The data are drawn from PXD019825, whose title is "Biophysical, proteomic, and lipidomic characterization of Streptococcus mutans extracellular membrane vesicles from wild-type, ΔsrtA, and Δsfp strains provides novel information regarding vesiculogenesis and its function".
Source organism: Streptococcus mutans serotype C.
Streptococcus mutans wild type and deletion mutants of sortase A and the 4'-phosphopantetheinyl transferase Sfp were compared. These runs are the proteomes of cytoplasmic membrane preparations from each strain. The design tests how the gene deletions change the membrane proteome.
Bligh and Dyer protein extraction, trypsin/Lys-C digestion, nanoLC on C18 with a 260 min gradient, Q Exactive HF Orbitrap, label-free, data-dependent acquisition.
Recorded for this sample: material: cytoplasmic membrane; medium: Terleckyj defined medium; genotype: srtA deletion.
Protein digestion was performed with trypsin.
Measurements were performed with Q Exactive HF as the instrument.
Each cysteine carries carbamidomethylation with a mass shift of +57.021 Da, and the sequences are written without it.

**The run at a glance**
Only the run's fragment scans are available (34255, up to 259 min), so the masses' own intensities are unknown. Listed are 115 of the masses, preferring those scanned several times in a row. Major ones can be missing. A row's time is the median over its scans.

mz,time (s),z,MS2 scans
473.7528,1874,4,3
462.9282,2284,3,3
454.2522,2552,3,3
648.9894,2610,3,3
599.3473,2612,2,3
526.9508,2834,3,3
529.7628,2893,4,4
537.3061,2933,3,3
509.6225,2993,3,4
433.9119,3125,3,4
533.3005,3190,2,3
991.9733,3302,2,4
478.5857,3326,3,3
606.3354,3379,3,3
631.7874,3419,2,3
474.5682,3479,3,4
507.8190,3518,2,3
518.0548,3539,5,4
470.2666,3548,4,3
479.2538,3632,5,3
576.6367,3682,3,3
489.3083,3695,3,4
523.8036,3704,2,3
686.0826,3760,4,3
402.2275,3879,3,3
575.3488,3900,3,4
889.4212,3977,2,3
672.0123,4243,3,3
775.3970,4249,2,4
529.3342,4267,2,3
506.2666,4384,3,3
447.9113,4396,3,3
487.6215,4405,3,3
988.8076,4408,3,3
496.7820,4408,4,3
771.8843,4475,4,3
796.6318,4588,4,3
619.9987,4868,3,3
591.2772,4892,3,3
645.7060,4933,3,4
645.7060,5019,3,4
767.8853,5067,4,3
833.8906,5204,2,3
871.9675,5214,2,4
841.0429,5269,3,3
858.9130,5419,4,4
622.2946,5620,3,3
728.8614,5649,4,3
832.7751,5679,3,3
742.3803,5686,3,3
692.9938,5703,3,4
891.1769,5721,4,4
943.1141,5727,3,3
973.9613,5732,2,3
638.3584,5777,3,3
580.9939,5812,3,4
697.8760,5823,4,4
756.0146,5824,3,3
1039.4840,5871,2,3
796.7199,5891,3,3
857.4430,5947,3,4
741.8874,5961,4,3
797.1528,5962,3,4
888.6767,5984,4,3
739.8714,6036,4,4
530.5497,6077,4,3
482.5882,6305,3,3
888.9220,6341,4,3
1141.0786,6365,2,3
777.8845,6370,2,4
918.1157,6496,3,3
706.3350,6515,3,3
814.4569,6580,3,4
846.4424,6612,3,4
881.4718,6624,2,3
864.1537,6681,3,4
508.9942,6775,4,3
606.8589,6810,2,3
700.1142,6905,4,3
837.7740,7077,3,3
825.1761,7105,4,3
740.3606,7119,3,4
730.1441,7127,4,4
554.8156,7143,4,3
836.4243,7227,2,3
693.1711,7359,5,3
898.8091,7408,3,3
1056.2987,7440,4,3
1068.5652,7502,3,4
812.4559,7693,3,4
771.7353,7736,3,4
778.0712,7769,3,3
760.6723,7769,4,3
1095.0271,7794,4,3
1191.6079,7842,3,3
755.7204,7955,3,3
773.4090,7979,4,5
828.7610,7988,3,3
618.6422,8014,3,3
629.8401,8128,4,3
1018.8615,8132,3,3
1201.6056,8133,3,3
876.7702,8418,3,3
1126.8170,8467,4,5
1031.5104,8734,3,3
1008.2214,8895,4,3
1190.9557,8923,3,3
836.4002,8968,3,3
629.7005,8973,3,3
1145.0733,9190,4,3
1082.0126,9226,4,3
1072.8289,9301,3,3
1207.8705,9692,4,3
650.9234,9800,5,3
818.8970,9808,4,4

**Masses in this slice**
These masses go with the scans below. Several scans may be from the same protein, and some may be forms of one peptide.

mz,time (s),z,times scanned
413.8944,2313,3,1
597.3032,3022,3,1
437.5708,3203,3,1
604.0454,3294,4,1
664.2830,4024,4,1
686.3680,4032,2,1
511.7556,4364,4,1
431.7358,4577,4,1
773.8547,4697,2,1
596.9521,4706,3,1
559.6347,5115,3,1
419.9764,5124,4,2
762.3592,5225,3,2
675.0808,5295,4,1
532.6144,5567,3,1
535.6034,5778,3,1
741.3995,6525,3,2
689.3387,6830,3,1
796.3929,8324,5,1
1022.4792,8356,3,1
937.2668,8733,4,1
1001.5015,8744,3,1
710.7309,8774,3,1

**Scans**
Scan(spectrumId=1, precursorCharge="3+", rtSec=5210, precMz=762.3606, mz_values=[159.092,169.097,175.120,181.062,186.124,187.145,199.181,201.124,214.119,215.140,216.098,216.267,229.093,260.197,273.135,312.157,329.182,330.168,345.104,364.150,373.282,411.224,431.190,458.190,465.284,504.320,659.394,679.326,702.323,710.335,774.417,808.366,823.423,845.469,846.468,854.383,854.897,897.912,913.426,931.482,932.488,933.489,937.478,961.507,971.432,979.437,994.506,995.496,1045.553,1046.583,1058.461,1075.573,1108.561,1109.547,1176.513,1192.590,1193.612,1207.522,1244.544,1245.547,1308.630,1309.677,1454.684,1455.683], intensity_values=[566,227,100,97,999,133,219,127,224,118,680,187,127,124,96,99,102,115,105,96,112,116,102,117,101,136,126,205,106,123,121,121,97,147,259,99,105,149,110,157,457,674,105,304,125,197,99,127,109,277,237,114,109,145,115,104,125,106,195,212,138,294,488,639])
Peptide call: none found

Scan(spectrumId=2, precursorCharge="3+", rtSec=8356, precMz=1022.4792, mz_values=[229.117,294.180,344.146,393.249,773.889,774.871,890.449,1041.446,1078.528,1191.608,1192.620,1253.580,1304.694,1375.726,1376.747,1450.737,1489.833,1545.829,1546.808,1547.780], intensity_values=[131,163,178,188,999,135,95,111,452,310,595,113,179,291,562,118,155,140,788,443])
Peptide call: DLDYYNFEGSLTTPPCTEGVNWIVFK
Probability: 60%
Also possible: something unlisted [40%]
Explained peaks: b2 (229.12), y2 (294.18), b3 (344.15), y3 (393.25), y13^2 (773.89), y10 (1192.62)

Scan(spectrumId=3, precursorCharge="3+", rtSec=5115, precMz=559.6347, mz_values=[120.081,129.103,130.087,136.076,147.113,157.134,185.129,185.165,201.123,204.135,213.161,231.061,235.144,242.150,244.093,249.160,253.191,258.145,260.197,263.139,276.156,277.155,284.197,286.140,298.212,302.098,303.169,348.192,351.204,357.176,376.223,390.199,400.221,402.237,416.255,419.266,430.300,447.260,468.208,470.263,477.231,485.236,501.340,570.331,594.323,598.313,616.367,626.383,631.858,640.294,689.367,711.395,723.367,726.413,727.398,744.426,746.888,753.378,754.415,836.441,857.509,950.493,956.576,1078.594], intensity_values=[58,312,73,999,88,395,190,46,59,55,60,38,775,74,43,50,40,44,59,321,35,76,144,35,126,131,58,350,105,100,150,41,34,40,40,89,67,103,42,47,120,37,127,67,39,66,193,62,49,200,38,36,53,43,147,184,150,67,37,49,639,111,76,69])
Peptide call: ALDDALKNIEKDFGK
Probability: 99%
Also possible: none in contention
Explained peaks: F immonium (120.08), y1-18 (129.10), y1-17 (130.09), y1 (147.11), a2 (157.13), b2 (185.13), y2 (204.14), int(DDA) (302.10), y3 (351.20), int(NIE) (357.18), b5-18 (468.21), y5 (594.32), y11^2 (631.86), y12^2 (689.37), y6 (723.37), b7 (727.40), y13^2 (746.89), y7 (836.44), y8 (950.49), y9 (1078.59)
Probable co-eluting peptide: KVGDLIQKGDLLAEIYSNEK, 4+, precursor 559.06. Ions: y2 (276.16), y3 (390.20), b4 (400.22), y4 (477.23), b6 (626.38), y5 (640.29), y6 (753.38)

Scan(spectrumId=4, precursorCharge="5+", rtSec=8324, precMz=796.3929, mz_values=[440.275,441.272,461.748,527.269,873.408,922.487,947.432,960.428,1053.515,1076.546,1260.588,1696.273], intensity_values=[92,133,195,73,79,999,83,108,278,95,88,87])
Peptide call: VVIEEFLDGEEFSLFAFVNGDKFYIM[+15.9949]PAAQDHKR
Probability: 60%
Also possible: something unlisted [40%]
Explained peaks: y3 (440.28), b4 (441.27), y8^2 (461.75), y8 (922.49)

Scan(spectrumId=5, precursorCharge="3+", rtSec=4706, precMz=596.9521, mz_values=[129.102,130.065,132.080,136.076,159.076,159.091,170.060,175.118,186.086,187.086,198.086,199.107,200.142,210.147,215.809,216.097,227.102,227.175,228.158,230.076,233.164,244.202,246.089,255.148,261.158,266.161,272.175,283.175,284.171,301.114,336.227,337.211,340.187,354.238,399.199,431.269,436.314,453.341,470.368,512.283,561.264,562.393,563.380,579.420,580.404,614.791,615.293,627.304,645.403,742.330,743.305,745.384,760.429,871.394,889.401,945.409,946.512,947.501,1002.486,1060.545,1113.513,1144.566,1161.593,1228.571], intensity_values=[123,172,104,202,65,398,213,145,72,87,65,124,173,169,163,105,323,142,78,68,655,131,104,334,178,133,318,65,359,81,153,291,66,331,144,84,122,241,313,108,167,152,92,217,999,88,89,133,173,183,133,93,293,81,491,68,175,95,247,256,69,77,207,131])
Peptide call: FLADNPEIFDDIDHK
Probability: 99%
Also possible: none in contention
Explained peaks: y1-18 (129.10), a2 (233.16), b2 (261.16), y2-18 (266.16), y2 (284.17), int(ADN) (301.11), int(PEI) (340.19), y3 (399.20), y4 (512.28), b5 (561.26), y10^2 (614.79), y10^2 M+1 (615.29), y5 (627.30), y6 (742.33), y7-18 (871.39), y7 (889.40), y8 (1002.49), y9-18 (1113.51), y10 (1228.57)
Probable co-eluting peptide: WLGGTLTNWDTIQKR, 3+, precursor 596.98. Ions: y1 (175.12), y3 (431.27), y5 (645.40), y6 (760.43), y7 (946.51), y8 (1060.55), y9 (1161.59)

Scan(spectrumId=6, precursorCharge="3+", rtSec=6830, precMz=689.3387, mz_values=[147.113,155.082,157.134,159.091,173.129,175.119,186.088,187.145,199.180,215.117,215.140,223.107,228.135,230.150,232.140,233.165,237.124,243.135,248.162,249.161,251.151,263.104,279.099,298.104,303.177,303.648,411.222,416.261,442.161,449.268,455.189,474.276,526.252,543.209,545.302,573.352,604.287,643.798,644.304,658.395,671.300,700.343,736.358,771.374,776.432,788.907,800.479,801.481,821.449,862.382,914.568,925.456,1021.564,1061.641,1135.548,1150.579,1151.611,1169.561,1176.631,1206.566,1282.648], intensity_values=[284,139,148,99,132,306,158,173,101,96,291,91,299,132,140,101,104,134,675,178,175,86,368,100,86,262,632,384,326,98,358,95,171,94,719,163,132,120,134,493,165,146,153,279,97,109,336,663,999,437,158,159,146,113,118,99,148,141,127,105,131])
Peptide call: ANYPNQDLESIYLELAGR
Probability: 90%
Also possible: none in contention
Explained peaks: y1 (175.12), b2 (186.09), y2-17 (215.12), y2 (232.14), y3 (303.18), y7^2 (411.22), y4 (416.26), int(PNQD) (455.19), y5 (545.30), y6 (658.40), y7 (821.45), y9 (1021.56)

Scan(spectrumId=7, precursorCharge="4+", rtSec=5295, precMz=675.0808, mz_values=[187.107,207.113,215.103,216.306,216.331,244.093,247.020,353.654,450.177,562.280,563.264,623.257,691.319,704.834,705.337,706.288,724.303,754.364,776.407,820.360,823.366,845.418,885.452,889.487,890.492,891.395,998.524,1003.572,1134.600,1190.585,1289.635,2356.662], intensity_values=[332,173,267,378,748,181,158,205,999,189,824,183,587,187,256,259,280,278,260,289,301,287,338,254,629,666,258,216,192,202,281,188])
Peptide call: HAQDGNTVLFSTHVLSVAEQLCDR
Probability: 90%
Also possible: none in contention
Explained peaks: int(SV) (187.11), int(QD) (244.09), b7-18^2 (353.65), y3 (450.18), y4 (563.26), b6 (623.26), y5 (691.32), b13^2 (704.83), y12-17^2 (705.34), b7-18 (706.29), b7 (724.30), b14^2 (754.36), y6 (820.36), b8 (823.37), b16-18^2 (845.42), y7 (891.40), y10 (1190.59), y11 (1289.64)

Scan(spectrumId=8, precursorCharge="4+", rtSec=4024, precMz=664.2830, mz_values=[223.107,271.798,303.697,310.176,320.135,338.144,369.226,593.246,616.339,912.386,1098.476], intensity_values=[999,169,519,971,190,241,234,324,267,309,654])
Peptide call: EAHWSYSGSTSPEHWGDLSDDYK
Probability: 60%
Also possible: something unlisted [40%]
Explained peaks: y2 (310.18), b3-18 (320.14), b3 (338.14), b5-18 (593.25), y8 (912.39), y9 (1098.48)

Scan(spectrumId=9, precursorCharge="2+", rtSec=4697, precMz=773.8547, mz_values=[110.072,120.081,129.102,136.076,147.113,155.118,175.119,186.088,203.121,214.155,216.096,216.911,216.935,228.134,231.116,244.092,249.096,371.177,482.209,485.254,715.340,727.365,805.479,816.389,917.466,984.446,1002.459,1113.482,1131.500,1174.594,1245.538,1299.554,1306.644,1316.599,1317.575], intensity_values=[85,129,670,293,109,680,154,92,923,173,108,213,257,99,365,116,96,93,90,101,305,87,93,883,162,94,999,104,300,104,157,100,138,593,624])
Peptide call: VMANEWTTEYFR
Probability: 99%
Also possible: none in contention
Explained peaks: F immonium (120.08), Y immonium (136.08), y1 (175.12), int(AN) (186.09), a2 (203.12), int(NE-28) (216.10), b2 (231.12), int(NE) (244.09), y3 (485.25), y5 (715.34), y6 (816.39), y7-18 (984.45), y7 (1002.46), y8-18 (1113.48), y8 (1131.50), y9 (1245.54), y10-17 (1299.55), y10 (1316.60)

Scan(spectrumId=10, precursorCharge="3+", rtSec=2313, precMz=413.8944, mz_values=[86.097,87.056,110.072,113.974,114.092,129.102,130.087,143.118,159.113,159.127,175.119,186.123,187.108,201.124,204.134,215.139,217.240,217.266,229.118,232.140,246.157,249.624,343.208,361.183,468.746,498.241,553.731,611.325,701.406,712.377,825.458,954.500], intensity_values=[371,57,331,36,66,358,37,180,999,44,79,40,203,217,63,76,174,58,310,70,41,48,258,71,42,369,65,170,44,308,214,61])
Peptide call: SVVELTIHEGR
Probability: 99%
Also possible: none in contention
Explained peaks: L/I immonium (86.10), H immonium (110.07), a2 (159.11), y1 (175.12), b2 (187.11), int(VE-28) (201.12), int(LT) (215.14), int(VE) (229.12), y2 (232.14), y4^2 (249.62), y3 (361.18), y8-18^2 (468.75), y4 (498.24), y5 (611.33), y6 (712.38), y7 (825.46), y8 (954.50)

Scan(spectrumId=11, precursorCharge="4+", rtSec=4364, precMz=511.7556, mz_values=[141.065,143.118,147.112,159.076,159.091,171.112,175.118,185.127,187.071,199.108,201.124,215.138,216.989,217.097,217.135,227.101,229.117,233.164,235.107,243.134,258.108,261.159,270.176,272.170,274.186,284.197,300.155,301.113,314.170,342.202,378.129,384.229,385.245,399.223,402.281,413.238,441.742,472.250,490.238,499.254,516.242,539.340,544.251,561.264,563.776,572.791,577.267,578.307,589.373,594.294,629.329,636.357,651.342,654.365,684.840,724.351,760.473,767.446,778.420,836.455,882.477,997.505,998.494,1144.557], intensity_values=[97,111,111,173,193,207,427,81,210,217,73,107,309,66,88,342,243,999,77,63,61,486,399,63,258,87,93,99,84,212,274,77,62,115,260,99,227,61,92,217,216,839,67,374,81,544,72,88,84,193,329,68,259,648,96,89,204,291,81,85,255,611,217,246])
Against scan 5, the neutral mass is about 255.16 Da heavier. Shared peaks include scan 5's b2 and b5. Moved by the same mass: that scan's y2 to 539.34 (y4 here), y3 to 654.37 (y5 here), y4 to 767.45 (y6 here), y5 to 882.48 (y7 here), y6 to 997.51 (y8 here).
Peptide call: FLADNPEIFDDIDHKVR
Probability: 90%
Also possible: none in contention
Explained peaks: int(AD-28) (159.08), y1 (175.12), int(LA) (185.13), int(AD) (187.07), int(PE-28) (199.11), int(DI-28) (201.12), int(EI-28) (215.14), int(PE) (227.10), int(DI) (229.12), a2 (233.16), int(EI) (243.13), b2 (261.16), y4^2 (270.18), y2 (274.19), int(LAD) (300.16), int(ADN) (301.11), int(FDD) (378.13), y6^2 (384.23), y3 (402.28), y7^2 (441.74), y8^2 (499.25), y4 (539.34), b5 (561.26), y9^2 (572.79), y10^2 (629.33), y5-18 (636.36), y5 (654.37), y11-18^2 (684.84), y6 (767.45), y7 (882.48), y8 (997.51), y9 (1144.56)

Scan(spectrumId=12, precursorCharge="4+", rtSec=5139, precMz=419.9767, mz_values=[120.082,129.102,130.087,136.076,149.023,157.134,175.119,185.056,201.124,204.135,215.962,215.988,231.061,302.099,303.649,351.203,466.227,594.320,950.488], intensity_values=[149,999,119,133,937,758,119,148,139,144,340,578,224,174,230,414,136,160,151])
Same neutral mass as scan 3, at another charge and at about the same time. Recurring here: scan 3's y2, y3, y5 and y8.
Peptide call: ALDDALKNIEKDFGK
Probability: 90%
Also possible: none in contention
Explained peaks: F immonium (120.08), y1-18 (129.10), y1-17 (130.09), a2 (157.13), y2 (204.14), y3 (351.20), y4 (466.23), y5 (594.32), y8 (950.49)

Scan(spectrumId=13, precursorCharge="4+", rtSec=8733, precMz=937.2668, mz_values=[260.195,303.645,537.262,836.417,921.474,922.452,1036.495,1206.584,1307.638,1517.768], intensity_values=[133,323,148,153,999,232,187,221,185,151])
Peptide call: QKVIVIGALIPNPDIWILDEPLTGLDPQASYDLK picked at isotope +1
Probability: 55%
Also possible: something unlisted [45%]
Explained peaks: y2 (260.20), int(PNPDI) (537.26), y8 (921.47), y9 (1036.50), y11 (1206.58), y12 (1307.64), y14 (1517.77)

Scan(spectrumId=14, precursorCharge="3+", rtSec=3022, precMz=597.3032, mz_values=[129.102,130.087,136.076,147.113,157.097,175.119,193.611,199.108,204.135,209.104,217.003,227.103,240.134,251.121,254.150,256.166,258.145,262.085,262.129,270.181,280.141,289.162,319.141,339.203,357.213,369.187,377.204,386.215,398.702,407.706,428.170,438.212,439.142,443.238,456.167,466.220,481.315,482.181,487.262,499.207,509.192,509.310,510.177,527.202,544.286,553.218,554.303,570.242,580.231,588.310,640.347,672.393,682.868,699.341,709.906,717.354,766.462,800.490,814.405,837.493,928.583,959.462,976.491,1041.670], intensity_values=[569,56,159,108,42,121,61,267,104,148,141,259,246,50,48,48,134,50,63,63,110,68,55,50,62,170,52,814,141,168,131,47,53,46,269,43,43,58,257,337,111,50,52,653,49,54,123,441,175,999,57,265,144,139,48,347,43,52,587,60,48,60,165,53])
Peptide call: EKVGIMFGNPETTPGGR
Probability: 99%
Also possible: none in contention
Explained peaks: int(VG-28) (129.10), int(VG) (157.10), y1 (175.12), y4^2 (193.61), b4-17^2 (199.11), int(PE) (227.10), b2-18 (240.13), b2 (258.15), int(VGI) (270.18), y3 (289.16), int(FGN) (319.14), b3-18 (339.20), b3 (357.21), y4-17 (369.19), y4 (386.22), y8-18^2 (398.70), y8^2 (407.71), y5 (487.26), b5-18 (509.31), y6 (588.31), b6-18 (640.35), y7-18 (699.34), y7 (717.35), y8 (814.41), b9-17 (959.46), b9 (976.49)

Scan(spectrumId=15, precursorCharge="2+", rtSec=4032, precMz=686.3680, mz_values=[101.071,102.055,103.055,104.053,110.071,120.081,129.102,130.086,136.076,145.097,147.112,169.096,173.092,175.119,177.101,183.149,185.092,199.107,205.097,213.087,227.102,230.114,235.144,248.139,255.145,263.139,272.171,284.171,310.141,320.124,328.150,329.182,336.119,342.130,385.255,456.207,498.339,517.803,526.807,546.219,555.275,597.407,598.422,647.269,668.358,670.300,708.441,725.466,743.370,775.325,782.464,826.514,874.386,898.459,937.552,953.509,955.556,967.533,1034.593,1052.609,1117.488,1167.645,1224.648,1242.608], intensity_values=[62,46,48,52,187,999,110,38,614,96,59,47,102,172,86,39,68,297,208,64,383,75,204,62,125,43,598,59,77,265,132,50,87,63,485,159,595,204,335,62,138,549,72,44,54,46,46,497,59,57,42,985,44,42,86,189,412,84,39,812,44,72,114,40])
Peptide call: FGDPETQVILPR
Probability: 99%
Also possible: none in contention
Explained peaks: Q immonium (101.07), E immonium (102.06), F immonium (120.08), y1 (175.12), a2 (177.10), int(DP-28) (185.09), int(PE-28) (199.11), b2 (205.10), int(DP) (213.09), int(PE) (227.10), int(TQ) (230.11), y2-17 (255.15), y2 (272.17), int(PET-18) (310.14), b3 (320.12), int(PET) (328.15), int(TQV) (329.18), int(DPE) (342.13), y3 (385.26), int(PETQ) (456.21), y4 (498.34), y9-18^2 (517.80), y9^2 (526.81), b5 (546.22), int(PETQV) (555.28), y5 (597.41), b6 (647.27), int(PETQVI) (668.36), y6-17 (708.44), y6 (725.47), b7 (775.33), y7 (826.51), b8 (874.39), y8-18 (937.55), y8 (955.56), y9-18 (1034.59), y9 (1052.61), y10 (1167.65), y11 (1224.65)

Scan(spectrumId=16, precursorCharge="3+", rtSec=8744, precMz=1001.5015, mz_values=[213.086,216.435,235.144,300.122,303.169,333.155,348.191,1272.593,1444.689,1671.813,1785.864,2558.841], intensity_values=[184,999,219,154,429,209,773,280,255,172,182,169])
Peptide call: IAYVPDSPDIFLNLTAYEYWHFLSK
Probability: 60%
Also possible: something unlisted [40%]
Explained peaks: int(PDS) (300.12), b3 (348.19), y9 (1272.59), y11 (1444.69), y13 (1671.81)

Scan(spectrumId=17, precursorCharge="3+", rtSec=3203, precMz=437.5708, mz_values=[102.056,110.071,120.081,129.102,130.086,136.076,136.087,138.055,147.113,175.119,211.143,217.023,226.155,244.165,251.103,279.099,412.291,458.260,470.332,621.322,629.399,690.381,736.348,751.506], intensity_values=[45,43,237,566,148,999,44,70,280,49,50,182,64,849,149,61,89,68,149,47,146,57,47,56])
Peptide call: KLGLYDYVDPK
Probability: 99%
Also possible: none in contention
Explained peaks: y1-18 (129.10), y1-17 (130.09), Y immonium (136.08), y1 (147.11), y2-18 (226.16), y2 (244.17), int(YD-28) (251.10), int(YD) (279.10), b4 (412.29), y4 (458.26), y5 (621.32), b6 (690.38), y6 (736.35)

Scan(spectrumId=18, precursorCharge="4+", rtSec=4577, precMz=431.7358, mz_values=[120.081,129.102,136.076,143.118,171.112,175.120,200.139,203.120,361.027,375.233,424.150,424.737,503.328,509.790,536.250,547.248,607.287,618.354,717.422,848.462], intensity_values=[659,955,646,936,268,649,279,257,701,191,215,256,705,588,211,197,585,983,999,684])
Peptide call: KMFEAVGLMVDKLSR
Probability: 99%
Also possible: none in contention
Explained peaks: F immonium (120.08), int(AV-28) (143.12), int(AV) (171.11), y1 (175.12), y3 (375.23), y7^2 (424.74), y4 (503.33), y9^2 (509.79), b4 (536.25), b5 (607.29), y5 (618.35), y6 (717.42), y7 (848.46)

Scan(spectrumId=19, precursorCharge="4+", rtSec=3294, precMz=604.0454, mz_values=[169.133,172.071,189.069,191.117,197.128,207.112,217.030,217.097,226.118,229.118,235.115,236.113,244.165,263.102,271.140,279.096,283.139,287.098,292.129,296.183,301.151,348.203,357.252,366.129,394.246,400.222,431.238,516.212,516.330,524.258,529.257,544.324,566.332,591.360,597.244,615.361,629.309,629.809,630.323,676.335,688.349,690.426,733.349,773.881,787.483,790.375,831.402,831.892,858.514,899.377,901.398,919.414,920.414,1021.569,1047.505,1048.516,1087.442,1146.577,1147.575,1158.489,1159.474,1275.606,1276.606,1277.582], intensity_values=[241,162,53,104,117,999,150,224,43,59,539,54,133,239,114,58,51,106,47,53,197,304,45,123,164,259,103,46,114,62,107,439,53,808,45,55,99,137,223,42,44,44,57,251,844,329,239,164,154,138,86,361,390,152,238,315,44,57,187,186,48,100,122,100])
Peptide call: AYDGDKGPNTGGMGAYAPVPHLPK
Probability: 90%
Also possible: none in contention
Explained peaks: a2 (207.11), b2-18 (217.10), y2 (244.17), int(GAY) (292.13), y5^2 (296.18), int(GDK) (301.15), int(PHL) (348.20), y3 (357.25), y7^2 (394.25), int(PVPH) (431.24), int(PVPHL) (544.32), y5 (591.36), y6 (690.43), y7 (787.48), y8 (858.51), y9 (1021.57)

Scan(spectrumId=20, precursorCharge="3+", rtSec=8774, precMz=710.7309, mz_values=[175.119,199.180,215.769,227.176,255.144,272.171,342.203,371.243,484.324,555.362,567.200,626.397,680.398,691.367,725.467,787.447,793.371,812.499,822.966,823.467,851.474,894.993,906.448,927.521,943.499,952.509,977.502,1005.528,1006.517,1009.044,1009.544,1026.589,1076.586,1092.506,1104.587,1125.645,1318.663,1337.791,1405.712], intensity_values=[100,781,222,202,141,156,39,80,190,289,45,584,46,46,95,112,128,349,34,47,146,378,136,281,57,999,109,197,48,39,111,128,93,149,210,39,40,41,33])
Peptide call: LIDSGAVDLVVVDSVAALVPR + a sodium ion in place of a proton (+21.982 Da) (site open)
Probability: 90%
Also possible: none in contention
Explained peaks: y1 (175.12), a2 (199.18), b2 (227.18), y2-17 (255.14), y2 (272.17), b3 (342.20), y3 (371.24), y4 (484.32), y5 (555.36), y6 (626.40), y7 (725.47), y15^2 (787.45), b8 (793.37), y8 (812.50), y16^2 (822.97), y16^2 M+1 (823.47), y17^2 (851.47), y18^2 (894.99), b9 (906.45), y9 (927.52), y19-18^2 (943.50), y19^2 (952.51), b10 (1005.53), y20^2 (1009.04), y10 (1026.59), b11 (1104.59), y11 (1125.65), b13 (1318.66), y13 (1337.79), b14 (1405.71)

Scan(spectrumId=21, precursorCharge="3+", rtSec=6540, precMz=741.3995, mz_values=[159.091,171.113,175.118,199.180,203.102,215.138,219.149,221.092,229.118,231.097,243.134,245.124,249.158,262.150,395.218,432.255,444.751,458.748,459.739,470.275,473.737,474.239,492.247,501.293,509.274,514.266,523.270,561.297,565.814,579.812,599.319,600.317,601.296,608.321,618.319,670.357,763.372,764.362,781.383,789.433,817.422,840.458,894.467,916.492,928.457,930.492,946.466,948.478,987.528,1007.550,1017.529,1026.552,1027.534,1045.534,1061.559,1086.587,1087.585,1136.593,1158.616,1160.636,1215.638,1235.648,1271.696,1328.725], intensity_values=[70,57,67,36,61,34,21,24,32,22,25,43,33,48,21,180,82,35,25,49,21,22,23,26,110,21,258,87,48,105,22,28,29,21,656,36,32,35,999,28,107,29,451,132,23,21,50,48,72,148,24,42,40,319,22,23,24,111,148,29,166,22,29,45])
Peptide call: VAPPFKEAFVEIIYGEGISR
Probability: 99%
Also possible: none in contention
Explained peaks: b2 (171.11), y1 (175.12), int(EI-28) (215.14), int(YG) (221.09), int(VE) (229.12), int(EI) (243.13), y2-17 (245.12), y2 (262.15), y4 (432.26), int(PPFK) (470.28), y5 (561.30), b11-18^2 (599.32), y6-17 (601.30), b11^2 (608.32), y6 (618.32), int(PPFKEA) (670.36), y7-18 (763.37), y7-17 (764.36), y7 (781.38), b8 (840.46), y8 (894.47), b9 (987.53), y9 (1007.55), y18-18^2 (1017.53), b10 (1086.59), b10 M+1 (1087.59), y10 (1136.59), b11 (1215.64), b12 (1328.73)

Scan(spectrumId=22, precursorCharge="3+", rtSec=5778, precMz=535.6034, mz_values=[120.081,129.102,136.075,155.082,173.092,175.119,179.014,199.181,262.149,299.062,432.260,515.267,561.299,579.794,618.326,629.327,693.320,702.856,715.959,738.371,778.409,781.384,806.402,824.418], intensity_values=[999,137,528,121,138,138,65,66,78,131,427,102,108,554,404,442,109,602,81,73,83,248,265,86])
Against scan 21, the neutral mass is about 617.39 Da lighter. Recurring here: that scan's y1, y2, y4, y5, y6 and y7.
Peptide call: EAFVEIIYGEGISR with a sodium ion in place of a proton (+21.982 Da); the site is not settled
Probability: 90%
Also possible: none in contention
Explained peaks: F immonium (120.08), Y immonium (136.08), a2 (173.09), y1 (175.12), y2 (262.15), y4 (432.26), y5 (561.30), y10^2 (579.79), y6 (618.33), y11^2 (629.33), b6-18 (693.32), y12^2 (702.86), y13^2 (738.37), y7 (781.38), b7-18 (806.40), b7 (824.42)

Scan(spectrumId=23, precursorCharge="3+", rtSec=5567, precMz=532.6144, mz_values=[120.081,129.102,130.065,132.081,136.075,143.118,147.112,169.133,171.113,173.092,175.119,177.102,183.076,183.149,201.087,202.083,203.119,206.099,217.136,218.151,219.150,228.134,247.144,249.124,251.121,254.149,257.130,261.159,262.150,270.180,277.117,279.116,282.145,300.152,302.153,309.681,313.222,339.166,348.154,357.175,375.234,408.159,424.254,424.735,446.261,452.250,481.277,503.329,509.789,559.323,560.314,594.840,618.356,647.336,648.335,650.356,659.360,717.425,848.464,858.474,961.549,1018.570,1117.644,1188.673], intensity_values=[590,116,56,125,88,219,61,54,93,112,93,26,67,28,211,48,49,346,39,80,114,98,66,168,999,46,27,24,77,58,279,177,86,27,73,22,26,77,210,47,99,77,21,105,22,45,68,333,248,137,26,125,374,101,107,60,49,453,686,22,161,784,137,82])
Relative to scan 18, this peptide measures about 128.09 Da lighter. Recurring here: scan 18's y1, y3, y4, y5, y6, y7, y7^2 and y9^2. Moved by the same mass: scan 18's b4 to 408.16 (b3 here).
Peptide call: MFEAVGLMVDKLSR
Probability: 99%
Also possible: none in contention
Explained peaks: F immonium (120.08), int(AV-28) (143.12), int(AV) (171.11), int(EA-28) (173.09), y1 (175.12), int(EA-18) (183.08), int(EA) (201.09), int(AVG) (228.13), int(FE-28) (249.12), a2 (251.12), y2 (262.15), int(VGL) (270.18), int(FE) (277.12), b2 (279.12), int(EAV-18) (282.15), int(EAV) (300.15), int(GLM) (302.15), y5^2 (309.68), int(FEA) (348.15), int(EAVG) (357.18), y3 (375.23), b3 (408.16), y7^2 (424.74), y8^2 (481.28), y4 (503.33), y9^2 (509.79), y10^2 (559.32), y11^2 (594.84), y5 (618.36), y12-18^2 (650.36), y12^2 (659.36), y6 (717.43), y7 (848.46), y8 (961.55), y9 (1018.57), y10 (1117.64), y11 (1188.67)

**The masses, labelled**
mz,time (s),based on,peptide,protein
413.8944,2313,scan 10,SVVELTIHEGR,rluB
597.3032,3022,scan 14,EKVGIMFGNPETTPGGR,recA
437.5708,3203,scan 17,KLGLYDYVDPK,HAD family hydrolase (A0AAX1K4M0)
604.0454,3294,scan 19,AYDGDKGPNTGGMGAYAPVPHLPK,purD
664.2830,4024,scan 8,EAHWSYSGSTSPEHWGDLSDDYK (uncertain),"cah, if the peptide is right"
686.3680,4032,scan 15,FGDPETQVILPR,purD
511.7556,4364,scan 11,FLADNPEIFDDIDHKVR,recA
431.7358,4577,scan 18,KMFEAVGLMVDKLSR,rluB
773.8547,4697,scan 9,VMANEWTTEYFR,HAD family hydrolase (A0AAX1K4M0)
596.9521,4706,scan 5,FLADNPEIFDDIDHK,recA
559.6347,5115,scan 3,ALDDALKNIEKDFGK,recA
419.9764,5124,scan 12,ALDDALKNIEKDFGK,recA
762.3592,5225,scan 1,not assigned,-
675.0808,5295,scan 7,HAQDGNTVLFSTHVLSVAEQLCDR,ABC transporter ATP-binding protein (A0AAX1K418)
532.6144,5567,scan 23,MFEAVGLMVDKLSR,rluB
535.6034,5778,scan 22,EAFVEIIYGEGISR with a sodium ion in place of a proton (+21.982 Da); the site is not settled,recA
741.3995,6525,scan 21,VAPPFKEAFVEIIYGEGISR,recA
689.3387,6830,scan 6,ANYPNQDLESIYLELAGR,ABC transporter ATP-binding protein (A0AAX1K418)
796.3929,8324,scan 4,VVIEEFLDGEEFSLFAFVNGDKFYIM[+15.9949]PAAQDHKR (uncertain),"purD, if the peptide is right"
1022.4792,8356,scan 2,DLDYYNFEGSLTTPPCTEGVNWIVFK (uncertain),"cah, if the peptide is right"
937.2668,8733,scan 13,QKVIVIGALIPNPDIWILDEPLTGLDPQASYDLK picked at isotope +1 (uncertain),"ABC transporter ATP-binding protein (A0AAX1K418), if the peptide is right"
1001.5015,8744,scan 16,IAYVPDSPDIFLNLTAYEYWHFLSK (uncertain),"ABC transporter ATP-binding protein (A0AAX1K418), if the peptide is right"
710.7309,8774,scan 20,LIDSGAVDLVVVDSVAALVPR with a sodium ion in place of a proton (+21.982 Da) (unlocalised),recA

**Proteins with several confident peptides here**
- Scans 3, 5, 11, 12, 14, 20, 21 and 22: 7 peptides of Protein RecA (recA, P27624). These scans cover residues 22-36, 145-165, 210-226, 268-287 and 325-341 of its 383 residues.
- Scans 6 and 7: 2 peptides of ABC transporter ATP-binding protein (IGS65_003035, A0AAX1K418). These scans cover residues 178-201 and 221-238 of its 248 residues. Scans 13 and 16 may belong here too.
- Scans 9 and 17: 2 peptides of HAD family hydrolase (IGS65_004220, A0AAX1K4M0). These scans cover residues 54-65 and 137-147 of its 300 residues.
- Scans 10, 18 and 23: 3 peptides of Pseudouridine synthase (rluB, Q8DSR0). These scans cover residues 175-185 and 191-205 of its 240 residues.
- Scans 15 and 19: 2 peptides of Phosphoribosylamine--glycine ligase (purD, Q8DWJ7). These scans cover residues 217-240 and 289-300 of its 419 residues. Scan 4 may belong here too.